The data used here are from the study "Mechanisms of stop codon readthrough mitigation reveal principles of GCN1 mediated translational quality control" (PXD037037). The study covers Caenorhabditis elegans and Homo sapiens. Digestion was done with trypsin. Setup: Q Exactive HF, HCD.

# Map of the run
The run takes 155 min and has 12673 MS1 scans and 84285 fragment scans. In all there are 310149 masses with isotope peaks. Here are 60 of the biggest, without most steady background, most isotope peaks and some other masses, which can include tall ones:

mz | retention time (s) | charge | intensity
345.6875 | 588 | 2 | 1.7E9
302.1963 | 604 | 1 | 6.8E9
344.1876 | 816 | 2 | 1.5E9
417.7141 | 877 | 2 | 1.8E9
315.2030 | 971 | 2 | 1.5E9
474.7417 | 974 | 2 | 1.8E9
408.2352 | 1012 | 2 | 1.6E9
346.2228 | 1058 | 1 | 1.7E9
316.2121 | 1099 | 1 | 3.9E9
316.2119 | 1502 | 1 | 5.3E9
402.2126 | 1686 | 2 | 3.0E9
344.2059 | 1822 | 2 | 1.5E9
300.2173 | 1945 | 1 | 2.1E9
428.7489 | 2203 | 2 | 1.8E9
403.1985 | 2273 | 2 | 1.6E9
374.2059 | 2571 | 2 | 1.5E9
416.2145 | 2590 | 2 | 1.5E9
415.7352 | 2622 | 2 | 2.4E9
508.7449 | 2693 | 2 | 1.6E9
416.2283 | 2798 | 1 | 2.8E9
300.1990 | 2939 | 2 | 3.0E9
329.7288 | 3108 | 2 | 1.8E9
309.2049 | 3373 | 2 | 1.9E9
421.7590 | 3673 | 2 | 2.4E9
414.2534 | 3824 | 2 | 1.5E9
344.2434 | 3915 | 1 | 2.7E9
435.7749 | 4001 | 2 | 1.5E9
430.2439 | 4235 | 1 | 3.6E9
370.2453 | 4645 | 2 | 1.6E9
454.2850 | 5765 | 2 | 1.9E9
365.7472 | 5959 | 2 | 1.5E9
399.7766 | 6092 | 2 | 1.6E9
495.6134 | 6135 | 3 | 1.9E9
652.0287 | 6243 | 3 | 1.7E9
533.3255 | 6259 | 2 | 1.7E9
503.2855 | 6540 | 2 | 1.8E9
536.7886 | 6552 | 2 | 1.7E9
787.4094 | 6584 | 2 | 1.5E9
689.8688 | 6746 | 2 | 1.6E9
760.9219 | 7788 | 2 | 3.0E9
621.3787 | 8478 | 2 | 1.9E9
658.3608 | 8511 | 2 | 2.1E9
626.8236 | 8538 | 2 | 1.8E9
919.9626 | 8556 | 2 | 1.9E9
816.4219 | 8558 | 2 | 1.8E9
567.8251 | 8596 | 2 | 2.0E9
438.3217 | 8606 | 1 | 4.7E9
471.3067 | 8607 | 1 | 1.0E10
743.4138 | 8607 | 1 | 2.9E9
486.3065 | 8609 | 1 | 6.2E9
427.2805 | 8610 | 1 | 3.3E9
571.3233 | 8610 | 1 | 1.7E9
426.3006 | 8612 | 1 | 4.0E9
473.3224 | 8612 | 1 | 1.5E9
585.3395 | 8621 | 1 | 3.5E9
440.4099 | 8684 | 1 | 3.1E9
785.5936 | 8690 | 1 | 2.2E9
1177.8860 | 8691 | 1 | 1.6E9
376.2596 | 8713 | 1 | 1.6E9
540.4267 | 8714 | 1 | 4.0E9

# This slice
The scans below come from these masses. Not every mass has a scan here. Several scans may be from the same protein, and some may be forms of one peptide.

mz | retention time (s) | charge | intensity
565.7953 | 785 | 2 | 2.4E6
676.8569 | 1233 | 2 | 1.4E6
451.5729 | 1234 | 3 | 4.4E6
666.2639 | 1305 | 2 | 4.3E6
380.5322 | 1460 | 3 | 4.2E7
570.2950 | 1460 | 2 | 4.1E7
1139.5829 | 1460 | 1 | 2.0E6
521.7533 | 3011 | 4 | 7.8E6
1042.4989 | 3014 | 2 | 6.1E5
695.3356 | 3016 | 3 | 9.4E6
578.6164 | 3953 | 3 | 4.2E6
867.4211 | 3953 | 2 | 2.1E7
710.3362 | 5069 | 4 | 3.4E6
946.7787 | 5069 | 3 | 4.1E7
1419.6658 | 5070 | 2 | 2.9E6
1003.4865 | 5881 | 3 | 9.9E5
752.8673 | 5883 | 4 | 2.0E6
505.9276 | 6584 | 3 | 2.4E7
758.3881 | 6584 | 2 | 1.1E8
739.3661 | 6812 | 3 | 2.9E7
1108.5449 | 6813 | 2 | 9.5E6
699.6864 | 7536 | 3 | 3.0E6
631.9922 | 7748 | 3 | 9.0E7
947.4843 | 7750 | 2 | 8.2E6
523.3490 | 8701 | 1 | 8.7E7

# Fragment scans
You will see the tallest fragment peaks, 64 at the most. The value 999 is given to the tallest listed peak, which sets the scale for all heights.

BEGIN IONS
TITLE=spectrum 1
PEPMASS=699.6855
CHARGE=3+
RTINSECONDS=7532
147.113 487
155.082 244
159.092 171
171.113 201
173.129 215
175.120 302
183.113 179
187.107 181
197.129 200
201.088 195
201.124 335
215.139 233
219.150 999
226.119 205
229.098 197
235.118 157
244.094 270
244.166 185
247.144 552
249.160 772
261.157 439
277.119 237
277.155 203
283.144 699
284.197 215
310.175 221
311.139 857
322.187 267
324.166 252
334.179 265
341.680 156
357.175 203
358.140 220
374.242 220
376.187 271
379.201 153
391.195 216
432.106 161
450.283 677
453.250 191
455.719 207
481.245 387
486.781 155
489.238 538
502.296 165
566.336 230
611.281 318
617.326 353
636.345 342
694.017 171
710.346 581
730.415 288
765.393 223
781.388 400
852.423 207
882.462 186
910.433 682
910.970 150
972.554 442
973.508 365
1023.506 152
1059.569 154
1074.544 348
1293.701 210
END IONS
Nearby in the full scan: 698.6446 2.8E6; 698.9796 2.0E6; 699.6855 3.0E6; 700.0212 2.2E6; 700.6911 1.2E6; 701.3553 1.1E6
Fragment annotation:
147.113: y1 +K
261.157: y2 +N
374.242: y3 +L
502.296: y4 +Q
617.326: y5 +D
730.415: y6 +L
973.508: y8 +DQ
1074.544: y9 +T
324.166: b2 +K[Carboxymethyl]H
611.281: b5 +TDA
710.346: b6 +V
781.388: b7 +A
391.195: b7^2+
910.433: b8 +E
455.719: b8^2+
1023.506: b9 +L
694.017: p-17^3+
357.175: int DQL
What it could be:
- K[Carboxymethyl]HTDAVAELTDQLDQLNK [fair, 75%]
Protein: Myosin-4 (unc-54, P02566), if the peptide is right

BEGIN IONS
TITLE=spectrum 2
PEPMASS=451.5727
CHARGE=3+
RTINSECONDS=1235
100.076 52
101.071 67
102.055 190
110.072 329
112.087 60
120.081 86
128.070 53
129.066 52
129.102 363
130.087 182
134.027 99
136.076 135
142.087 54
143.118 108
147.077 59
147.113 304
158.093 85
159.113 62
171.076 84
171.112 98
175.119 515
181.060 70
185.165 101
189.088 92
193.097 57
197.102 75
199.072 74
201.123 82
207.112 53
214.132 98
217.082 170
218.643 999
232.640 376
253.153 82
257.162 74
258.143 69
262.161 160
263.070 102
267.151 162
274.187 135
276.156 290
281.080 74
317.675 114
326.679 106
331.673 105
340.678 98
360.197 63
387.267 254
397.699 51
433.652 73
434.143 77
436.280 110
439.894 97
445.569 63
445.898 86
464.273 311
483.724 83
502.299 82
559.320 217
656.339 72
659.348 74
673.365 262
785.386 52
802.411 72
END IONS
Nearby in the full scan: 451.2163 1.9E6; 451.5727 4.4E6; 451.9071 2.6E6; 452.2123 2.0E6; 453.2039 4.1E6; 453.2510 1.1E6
Fragment annotation:
175.119: y1 +R
274.187: y2 +V
502.299: y4 +DL
559.320: y5 +G
673.365: y6 +N
802.411: y7 +E
214.132: b2 +GR
464.273: b4 +LH
232.640: b4^2+
276.156: b5^2+ +S
340.678: b6^2+ +E
397.699: b7^2+ +N
483.724: b9^2+ +GD
158.093: y1-17
257.162: y2-17
656.339: y6-17
785.386: y7-17
197.102: b2-17
267.151: b5-18^2+
331.673: b6-18^2+
436.280: a4
445.569: p-18^3+
445.898: p-17^3+
189.088: int SE-28
199.072: int SE-18
217.082: int SE
102.055: E immonium
110.072: H immonium
112.087: R-17 immonium
What it could be:
- GRLHSENGDLVR [firm, 99%]
Protein: Myosin-4 (unc-54, P02566)

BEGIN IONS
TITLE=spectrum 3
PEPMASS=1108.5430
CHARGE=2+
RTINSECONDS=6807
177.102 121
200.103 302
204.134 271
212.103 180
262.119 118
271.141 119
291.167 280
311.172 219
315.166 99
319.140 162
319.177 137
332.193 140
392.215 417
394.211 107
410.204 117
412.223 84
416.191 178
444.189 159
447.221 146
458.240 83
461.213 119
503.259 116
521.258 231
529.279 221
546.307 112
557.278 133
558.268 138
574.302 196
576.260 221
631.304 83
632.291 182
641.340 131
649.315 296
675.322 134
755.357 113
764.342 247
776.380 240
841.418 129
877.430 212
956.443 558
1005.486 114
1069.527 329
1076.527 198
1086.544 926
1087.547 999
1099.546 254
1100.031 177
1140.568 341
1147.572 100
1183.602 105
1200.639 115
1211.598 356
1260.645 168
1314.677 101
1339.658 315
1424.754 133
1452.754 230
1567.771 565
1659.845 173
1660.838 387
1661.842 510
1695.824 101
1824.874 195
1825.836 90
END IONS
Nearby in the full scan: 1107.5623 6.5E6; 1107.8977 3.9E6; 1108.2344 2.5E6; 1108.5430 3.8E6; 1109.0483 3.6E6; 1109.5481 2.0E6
Fragment annotation:
204.134: y2 +GK
291.167: y3 +S
392.215: y4 +T
521.258: y5 +E
649.315: y6 +Q
764.342: y7 +D
877.430: y8 +L
1005.486: y9 +Q
1076.527: y10 +A
1260.645: y12 +LA
200.103: b2 +AQ
271.141: b3 +A
641.340: b6 +VRD
841.418: b8 +AE
956.443: b9 +D
1069.527: b10 +L
1140.568: b11 +A
1211.598: b12 +A
1339.658: b13 +Q
1452.754: b14 +L
1567.771: b15 +D
1695.824: b16 +Q
1824.874: b17 +E
631.304: y6-18
632.291: y6-17
1183.602: a12
1424.754: a14
1099.546: p-18^2+
1100.031: p-17^2+
What it could be:
- AQAVRDAEDLAAQLDQETSGK [firm, 99%]
Protein: Myosin-4 (unc-54, P02566)

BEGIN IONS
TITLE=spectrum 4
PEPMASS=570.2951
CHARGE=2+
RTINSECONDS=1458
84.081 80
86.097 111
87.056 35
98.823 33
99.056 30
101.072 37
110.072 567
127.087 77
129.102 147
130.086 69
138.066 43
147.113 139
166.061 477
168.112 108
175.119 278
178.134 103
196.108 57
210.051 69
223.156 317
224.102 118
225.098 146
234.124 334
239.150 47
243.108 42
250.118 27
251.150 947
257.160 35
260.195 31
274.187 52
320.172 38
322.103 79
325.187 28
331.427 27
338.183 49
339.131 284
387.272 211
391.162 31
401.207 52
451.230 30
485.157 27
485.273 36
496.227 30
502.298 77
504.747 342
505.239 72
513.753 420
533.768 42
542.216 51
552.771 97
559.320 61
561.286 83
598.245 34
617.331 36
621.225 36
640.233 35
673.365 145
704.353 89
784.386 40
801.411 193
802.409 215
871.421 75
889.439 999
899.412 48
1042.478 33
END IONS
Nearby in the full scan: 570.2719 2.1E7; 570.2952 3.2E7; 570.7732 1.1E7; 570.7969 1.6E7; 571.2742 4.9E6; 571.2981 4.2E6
Relative to scan 2, this peptide measures about 213.12 Da lighter. Shared peaks include scan 2's y1, y2, y4, y5, y6 and y7. Shifted by that mass: that scan's b4 to 251.150 (b2 here).
Fragment annotation:
175.119: y1 +R
274.187: y2 +V
387.272: y3 +L
502.298: y4 +D
559.320: y5 +G
673.365: y6 +N
802.409: y7 +E
889.439: y8 +S
513.753: y9^2+ +H
251.150: b2 +LH
338.183: b3 +S
257.160: y2-17
485.273: y4-17
871.421: y8-18
504.747: y9-18^2+
505.239: y9-17^2+
320.172: b3-18
223.156: a2
561.286: p-18^2+
225.098: int HS
86.097: L/I immonium
87.056: N immonium
110.072: H immonium
What it could be:
- LHSENGDLVR [firm, 99%]
Protein: Myosin-4 (unc-54, P02566)

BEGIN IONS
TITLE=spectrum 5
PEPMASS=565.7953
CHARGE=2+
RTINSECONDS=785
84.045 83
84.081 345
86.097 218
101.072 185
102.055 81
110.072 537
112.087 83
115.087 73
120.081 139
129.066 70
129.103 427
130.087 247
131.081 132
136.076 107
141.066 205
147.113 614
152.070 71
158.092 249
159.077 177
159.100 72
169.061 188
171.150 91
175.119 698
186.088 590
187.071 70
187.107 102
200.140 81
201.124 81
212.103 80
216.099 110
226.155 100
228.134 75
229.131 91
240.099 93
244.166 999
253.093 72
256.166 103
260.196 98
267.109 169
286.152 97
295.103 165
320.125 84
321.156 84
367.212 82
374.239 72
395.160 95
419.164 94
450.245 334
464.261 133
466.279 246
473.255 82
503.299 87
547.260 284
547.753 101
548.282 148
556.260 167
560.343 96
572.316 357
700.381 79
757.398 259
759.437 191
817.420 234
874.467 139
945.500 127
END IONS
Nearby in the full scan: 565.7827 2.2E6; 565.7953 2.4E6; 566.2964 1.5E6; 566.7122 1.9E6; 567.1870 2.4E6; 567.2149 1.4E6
Fragment annotation:
147.113: y1 +K
260.196: y2 +L
374.239: y3 +N
560.343: y4 +K[Carboxymethyl]
759.437: y6 +AQ
874.467: y7 +D
945.500: y8 +A
473.255: y8^2+
186.088: b2 +AN
129.103: y1-18
130.087: y1-17
169.061: b2-17
240.099: b3-17
158.092: a2
229.131: a3
84.045: Q-17 immonium
84.081: K-17 immonium
86.097: L/I immonium
101.072: Q immonium
What it could be:
- ANADAQK[Carboxymethyl]NLK [fair, 75%]
Protein: Myosin-4 (unc-54, P02566), if the peptide is right

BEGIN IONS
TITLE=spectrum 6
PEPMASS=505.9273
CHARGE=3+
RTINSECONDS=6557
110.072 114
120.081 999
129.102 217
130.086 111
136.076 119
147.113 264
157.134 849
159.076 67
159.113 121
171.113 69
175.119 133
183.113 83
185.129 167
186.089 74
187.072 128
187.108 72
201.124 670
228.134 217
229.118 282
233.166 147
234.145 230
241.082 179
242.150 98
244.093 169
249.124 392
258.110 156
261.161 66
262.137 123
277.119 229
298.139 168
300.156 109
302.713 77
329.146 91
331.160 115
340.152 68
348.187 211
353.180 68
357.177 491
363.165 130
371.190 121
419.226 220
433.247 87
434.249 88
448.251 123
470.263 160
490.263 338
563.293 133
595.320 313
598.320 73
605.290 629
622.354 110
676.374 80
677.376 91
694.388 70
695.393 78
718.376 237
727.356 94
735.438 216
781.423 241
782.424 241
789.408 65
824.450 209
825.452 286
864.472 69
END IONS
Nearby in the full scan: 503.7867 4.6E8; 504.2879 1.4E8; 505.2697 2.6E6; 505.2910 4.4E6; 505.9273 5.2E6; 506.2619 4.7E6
Fragment annotation:
147.113: y1 +K
234.145: y2 +S
348.187: y3 +N
419.226: y4 +A
490.263: y5 +A
605.290: y6 +D
718.376: y7 +L
789.408: y8 +A
228.134: b2 +IN
357.177: b3 +E
470.263: b4 +L
598.320: b5 +Q
727.356: b6 +E
129.102: y1-18
130.086: y1-17
331.160: y3-17
340.152: b3-17
258.110: int DAA
300.156: int ALD
329.146: int QEA
353.180: int ELQ-18
371.190: int ELQ
What it could be:
- INELQEALDAANSK [firm, 99%]
Protein: Myosin-4 (unc-54, P02566)

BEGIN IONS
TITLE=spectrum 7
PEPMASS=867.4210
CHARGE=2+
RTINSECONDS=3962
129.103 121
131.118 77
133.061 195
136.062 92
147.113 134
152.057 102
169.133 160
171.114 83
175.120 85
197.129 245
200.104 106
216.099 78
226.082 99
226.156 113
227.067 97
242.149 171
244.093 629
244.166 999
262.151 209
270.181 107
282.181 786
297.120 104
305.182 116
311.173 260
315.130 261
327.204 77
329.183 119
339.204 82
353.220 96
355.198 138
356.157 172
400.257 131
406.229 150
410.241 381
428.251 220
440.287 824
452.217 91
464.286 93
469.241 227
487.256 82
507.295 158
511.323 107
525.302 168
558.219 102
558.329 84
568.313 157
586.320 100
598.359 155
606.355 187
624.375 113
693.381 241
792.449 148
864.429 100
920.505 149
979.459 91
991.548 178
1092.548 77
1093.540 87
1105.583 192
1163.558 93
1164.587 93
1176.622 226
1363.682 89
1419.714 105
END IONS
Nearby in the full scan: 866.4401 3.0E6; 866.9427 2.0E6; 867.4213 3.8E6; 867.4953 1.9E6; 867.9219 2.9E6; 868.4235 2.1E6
Fragment annotation:
147.113: y1 +K
305.182: y3 +SA
406.229: y4 +T
606.355: y6 +SL
693.381: y7 +S
792.449: y8 +V
920.505: y9 +Q
991.548: y10 +A
1105.583: y11 +N
1176.622: y12 +A
1419.714: y14 +NE
244.093: b2 +DQ
315.130: b3 +A
558.219: b5 +NE
129.103: y1-18
226.082: b2-18
227.067: b2-17
297.120: b3-18
216.099: a2
What it could be:
- DQANEANAQVSSLTSAK [firm, 99%]
Protein: Myosin-4 (unc-54, P02566)

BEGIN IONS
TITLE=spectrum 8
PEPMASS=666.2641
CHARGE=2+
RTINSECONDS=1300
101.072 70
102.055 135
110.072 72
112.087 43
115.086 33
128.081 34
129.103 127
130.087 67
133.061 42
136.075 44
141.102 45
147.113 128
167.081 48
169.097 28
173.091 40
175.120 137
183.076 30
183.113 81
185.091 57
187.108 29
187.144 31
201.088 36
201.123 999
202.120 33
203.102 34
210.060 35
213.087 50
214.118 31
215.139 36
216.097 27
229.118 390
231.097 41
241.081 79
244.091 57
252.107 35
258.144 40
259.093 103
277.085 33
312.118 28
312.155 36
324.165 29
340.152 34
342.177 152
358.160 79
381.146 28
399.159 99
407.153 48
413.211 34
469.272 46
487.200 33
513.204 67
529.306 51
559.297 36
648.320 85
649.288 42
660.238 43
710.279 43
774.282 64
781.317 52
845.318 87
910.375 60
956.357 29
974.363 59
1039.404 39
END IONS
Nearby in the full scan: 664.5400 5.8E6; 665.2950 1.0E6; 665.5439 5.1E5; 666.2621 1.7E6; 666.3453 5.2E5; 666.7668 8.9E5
Fragment annotation:
133.061: y1 +N
399.159: y3 +HE
513.204: y4 +N
660.238: y5 +M[Oxidation]
774.282: y6 +N
845.318: y7 +A
974.363: y8 +E
229.118: b2 +DL
358.160: b3 +E
487.200: b4 +E
244.091: y2-18
381.146: y3-18
781.317: y7-64
956.357: y8-18
1039.404: y9-64
340.152: b3-18
201.123: a2
173.091: int EA-28
183.076: int EA-18
201.088: int EA
231.097: int EE-28
241.081: int EE-18
252.107: int NH
259.093: int EE
102.055: E immonium
110.072: H immonium
What it could be:
- DLEEANM[Oxidation]NHEN [firm, 99%]
Protein: Myosin-4 (unc-54, P02566)

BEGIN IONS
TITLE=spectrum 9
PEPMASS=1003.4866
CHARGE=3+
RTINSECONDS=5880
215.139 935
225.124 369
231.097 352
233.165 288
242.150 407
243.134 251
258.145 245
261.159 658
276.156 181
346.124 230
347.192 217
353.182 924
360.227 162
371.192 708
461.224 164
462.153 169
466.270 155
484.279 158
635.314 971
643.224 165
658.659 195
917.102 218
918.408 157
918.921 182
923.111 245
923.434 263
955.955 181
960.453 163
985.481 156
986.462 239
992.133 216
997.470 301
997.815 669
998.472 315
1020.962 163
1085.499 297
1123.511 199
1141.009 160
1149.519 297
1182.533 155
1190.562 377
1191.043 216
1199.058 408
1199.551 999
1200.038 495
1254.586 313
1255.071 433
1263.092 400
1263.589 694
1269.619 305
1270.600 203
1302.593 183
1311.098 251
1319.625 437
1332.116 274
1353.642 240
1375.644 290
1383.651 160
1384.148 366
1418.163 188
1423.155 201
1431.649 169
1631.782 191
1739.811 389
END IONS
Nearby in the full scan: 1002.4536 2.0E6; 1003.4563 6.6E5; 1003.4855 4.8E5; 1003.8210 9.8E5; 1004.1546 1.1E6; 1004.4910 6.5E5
Fragment annotation:
276.156: y2 +EK
347.192: y3 +A
1269.619: y10
635.314: y10^2+
955.955: y16^2+
1149.519: y19^2+ +EEE
1199.058: y20^2+ +V
1263.092: y21^2+ +Q
1319.625: y22^2+ +L
1383.651: y23^2+ +Q
243.134: b2 +EL
371.192: b3 +Q
484.279: b4 +L
1739.811: b15
1431.649: b24^2+
258.145: y2-18
1141.009: y19-17^2+
1254.586: y21-17^2+
1311.098: y22-17^2+
225.124: b2-18
353.182: b3-18
466.270: b4-18
1423.155: b24-17^2+
215.139: a2
997.470: p-18^3+
997.815: p-17^3+
242.150: int LQ
1199.551: y20^2+ iso1
1263.589: y21^2+ iso1
1384.148: y23^2+ iso1
What it could be:
- ELQLQVEEEQRNGADTREQFFNAEK [good, 90%]
Protein: Myosin-4 (unc-54, P02566)

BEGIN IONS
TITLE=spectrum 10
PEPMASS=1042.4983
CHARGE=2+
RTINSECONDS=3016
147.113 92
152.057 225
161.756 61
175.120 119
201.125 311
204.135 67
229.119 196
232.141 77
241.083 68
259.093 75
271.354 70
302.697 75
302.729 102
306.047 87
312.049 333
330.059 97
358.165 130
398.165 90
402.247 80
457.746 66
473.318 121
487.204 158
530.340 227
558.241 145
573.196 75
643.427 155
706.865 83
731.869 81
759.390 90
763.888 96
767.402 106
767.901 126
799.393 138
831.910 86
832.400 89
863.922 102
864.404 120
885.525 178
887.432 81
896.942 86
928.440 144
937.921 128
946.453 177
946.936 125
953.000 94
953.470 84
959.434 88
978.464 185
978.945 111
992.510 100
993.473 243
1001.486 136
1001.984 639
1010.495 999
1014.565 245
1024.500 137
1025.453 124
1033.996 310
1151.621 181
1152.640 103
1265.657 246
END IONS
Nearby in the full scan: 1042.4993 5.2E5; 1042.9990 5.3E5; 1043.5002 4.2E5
Compared with scan 8, the neutral mass is about 752.47 Da heavier. The peaks in common include scan 8's b2, b3 and b4. Shifted by that mass: scan 8's y1 to 885.525 (y8 here), y3 to 1151.621 (y10 here), y4 to 1265.657 (y11 here).
Fragment annotation:
147.113: y1 +K
473.318: y4 +GLR
530.340: y5 +G
643.427: y6 +L
885.525: y8 +NQ
1014.565: y9 +E
1151.621: y10 +H
1265.657: y11 +N
706.865: y12^2+ +M[Oxidation]
763.888: y13^2+ +N
799.393: y14^2+ +A
863.922: y15^2+ +E
928.440: y16^2+ +E
229.119: b2 +DL
358.165: b3 +E
487.204: b4 +E
558.241: b5 +A
767.402: y14-64^2+
201.125: a2
1010.495: p-64^2+
1033.996: p-17^2+
767.901: y14-64^2+ iso1
What it could be:
- DLEEANM[Oxidation]NHENQLGGLRK [firm, 99%]
Protein: Myosin-4 (unc-54, P02566)

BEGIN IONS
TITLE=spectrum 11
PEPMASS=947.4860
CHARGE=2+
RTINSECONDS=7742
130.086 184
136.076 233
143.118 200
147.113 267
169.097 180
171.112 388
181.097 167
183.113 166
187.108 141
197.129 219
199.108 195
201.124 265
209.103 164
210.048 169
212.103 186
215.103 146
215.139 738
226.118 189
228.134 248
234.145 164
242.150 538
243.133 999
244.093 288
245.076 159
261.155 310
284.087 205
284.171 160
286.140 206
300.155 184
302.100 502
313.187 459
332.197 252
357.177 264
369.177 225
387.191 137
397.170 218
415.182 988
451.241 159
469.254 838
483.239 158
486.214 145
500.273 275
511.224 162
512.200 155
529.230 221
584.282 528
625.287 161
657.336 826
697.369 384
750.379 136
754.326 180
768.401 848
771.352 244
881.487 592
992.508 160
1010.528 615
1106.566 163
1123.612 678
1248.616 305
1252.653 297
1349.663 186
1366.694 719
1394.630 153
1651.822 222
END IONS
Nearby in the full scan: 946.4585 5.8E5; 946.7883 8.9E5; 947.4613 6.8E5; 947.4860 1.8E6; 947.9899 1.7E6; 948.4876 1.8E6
Fragment annotation:
147.113: y1 +K
261.155: y2 +N
332.197: y3 +A
469.254: y4 +H
584.282: y5 +D
697.369: y6 +L
768.401: y7 +A
881.487: y8 +I
1010.528: y9 +E
1123.612: y10 +L
1252.653: y11 +E
1366.694: y12 +N
1651.822: y15 +GDI
243.133: b2 +LE
300.155: b3 +G
415.182: b4 +D
771.352: b7 +INE
130.086: y1-17
451.241: y4-18
992.508: y9-18
1349.663: y12-17
397.170: b4-18
625.287: b6-17
754.326: b7-17
215.139: a2
387.191: a4
209.103: int HA
228.134: int IN
244.093: int NE
284.087: int EGD-18
286.140: int GDI
302.100: int EGD
357.177: int INE
What it could be:
- LEGDINELEIALDHANK [firm, 99%]
Protein: Myosin-4 (unc-54, P02566)

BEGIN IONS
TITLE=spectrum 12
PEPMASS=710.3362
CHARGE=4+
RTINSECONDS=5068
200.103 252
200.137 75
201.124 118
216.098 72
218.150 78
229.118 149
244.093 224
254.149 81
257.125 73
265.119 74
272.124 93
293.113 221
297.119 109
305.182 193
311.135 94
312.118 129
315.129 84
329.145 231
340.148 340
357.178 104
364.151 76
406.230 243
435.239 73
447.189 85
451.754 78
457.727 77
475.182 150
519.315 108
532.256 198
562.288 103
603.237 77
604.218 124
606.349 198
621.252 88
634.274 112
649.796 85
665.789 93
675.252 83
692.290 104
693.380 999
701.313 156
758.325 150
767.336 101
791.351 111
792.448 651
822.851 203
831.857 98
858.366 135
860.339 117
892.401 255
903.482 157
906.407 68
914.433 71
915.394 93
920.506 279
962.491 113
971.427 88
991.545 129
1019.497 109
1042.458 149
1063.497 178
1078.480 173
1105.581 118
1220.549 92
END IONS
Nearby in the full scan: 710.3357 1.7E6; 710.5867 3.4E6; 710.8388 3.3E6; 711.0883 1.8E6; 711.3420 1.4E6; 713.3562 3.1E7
Compared with scan 7, the neutral mass is about 1104.49 Da heavier. Recurring here: that scan's y3, y4, y6, y7, y8, y9, y10 and y11.
Fragment annotation:
218.150: y2 +AK
305.182: y3 +S
406.230: y4 +T
519.315: y5 +L
606.349: y6 +S
693.380: y7 +S
792.448: y8 +V
920.506: y9 +Q
991.545: y10 +A
1105.581: y11 +N
200.103: b2 +QA
329.145: b3 +E
621.252: b5 +YE
692.290: b6 +A
767.336: b14^2+
831.857: b15^2+ +E
201.124: y2-17
903.482: y9-17
451.754: y9-18^2+
311.135: b3-18
312.118: b3-17
475.182: b4-17
603.237: b5-18
860.339: b8-18
665.789: b12-18^2+
701.313: b13-18^2+
758.325: b14-18^2+
822.851: b15-18^2+
858.366: b16-18^2+
915.394: b17-18^2+
216.098: int DQ-28
244.093: int DQ
257.125: int ANA
265.119: int EY-28
272.124: int EAA
293.113: int EY
315.129: int DQA
364.151: int AEY
What it could be:
- QAEYEAADARDQANEANAQVSSLTSAK [firm, 99%]
Protein: Myosin-4 (unc-54, P02566)

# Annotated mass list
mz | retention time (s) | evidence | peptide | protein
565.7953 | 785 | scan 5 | ANADAQK[Carboxymethyl]NLK (uncertain) | unc-54, if the peptide is right
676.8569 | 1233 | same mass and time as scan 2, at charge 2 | GRLHSENGDLVR | unc-54
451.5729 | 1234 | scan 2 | GRLHSENGDLVR | unc-54
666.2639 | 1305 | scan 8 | DLEEANM[Oxidation]NHEN | unc-54
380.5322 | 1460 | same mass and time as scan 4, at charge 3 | LHSENGDLVR | unc-54
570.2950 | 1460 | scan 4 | LHSENGDLVR | unc-54
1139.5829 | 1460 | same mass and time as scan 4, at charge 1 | LHSENGDLVR | unc-54
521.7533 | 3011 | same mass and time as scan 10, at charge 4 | DLEEANM[Oxidation]NHENQLGGLRK | unc-54
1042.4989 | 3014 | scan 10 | DLEEANM[Oxidation]NHENQLGGLRK | unc-54
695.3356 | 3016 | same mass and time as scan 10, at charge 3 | DLEEANM[Oxidation]NHENQLGGLRK | unc-54
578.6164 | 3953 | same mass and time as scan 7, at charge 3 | DQANEANAQVSSLTSAK | unc-54
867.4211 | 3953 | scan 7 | DQANEANAQVSSLTSAK | unc-54
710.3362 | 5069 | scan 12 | QAEYEAADARDQANEANAQVSSLTSAK | unc-54
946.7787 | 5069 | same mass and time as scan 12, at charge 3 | QAEYEAADARDQANEANAQVSSLTSAK | unc-54
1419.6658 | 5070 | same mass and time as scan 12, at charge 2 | QAEYEAADARDQANEANAQVSSLTSAK | unc-54
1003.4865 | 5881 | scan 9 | ELQLQVEEEQRNGADTREQFFNAEK | unc-54
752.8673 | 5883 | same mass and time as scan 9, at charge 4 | ELQLQVEEEQRNGADTREQFFNAEK | unc-54
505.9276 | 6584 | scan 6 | INELQEALDAANSK | unc-54
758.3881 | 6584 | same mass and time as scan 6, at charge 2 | INELQEALDAANSK | unc-54
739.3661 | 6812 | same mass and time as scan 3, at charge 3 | AQAVRDAEDLAAQLDQETSGK | unc-54
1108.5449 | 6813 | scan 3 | AQAVRDAEDLAAQLDQETSGK | unc-54
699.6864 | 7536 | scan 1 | K[Carboxymethyl]HTDAVAELTDQLDQLNK (uncertain) | unc-54, if the peptide is right
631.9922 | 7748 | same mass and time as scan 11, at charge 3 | LEGDINELEIALDHANK | unc-54
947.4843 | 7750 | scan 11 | LEGDINELEIALDHANK | unc-54
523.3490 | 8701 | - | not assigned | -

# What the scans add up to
- Scans 2, 3, 4, 6, 7, 8, 9, 10, 11 and 12: 10 peptides of Myosin-4 (unc-54, P02566). These scans cover residues 1186-1203, 1231-1251, 1287-1298, 1406-1419, 1627-1643, 1661-1685 and 1710-1736 of its 1963 residues. Scans 1 and 5 may belong here too.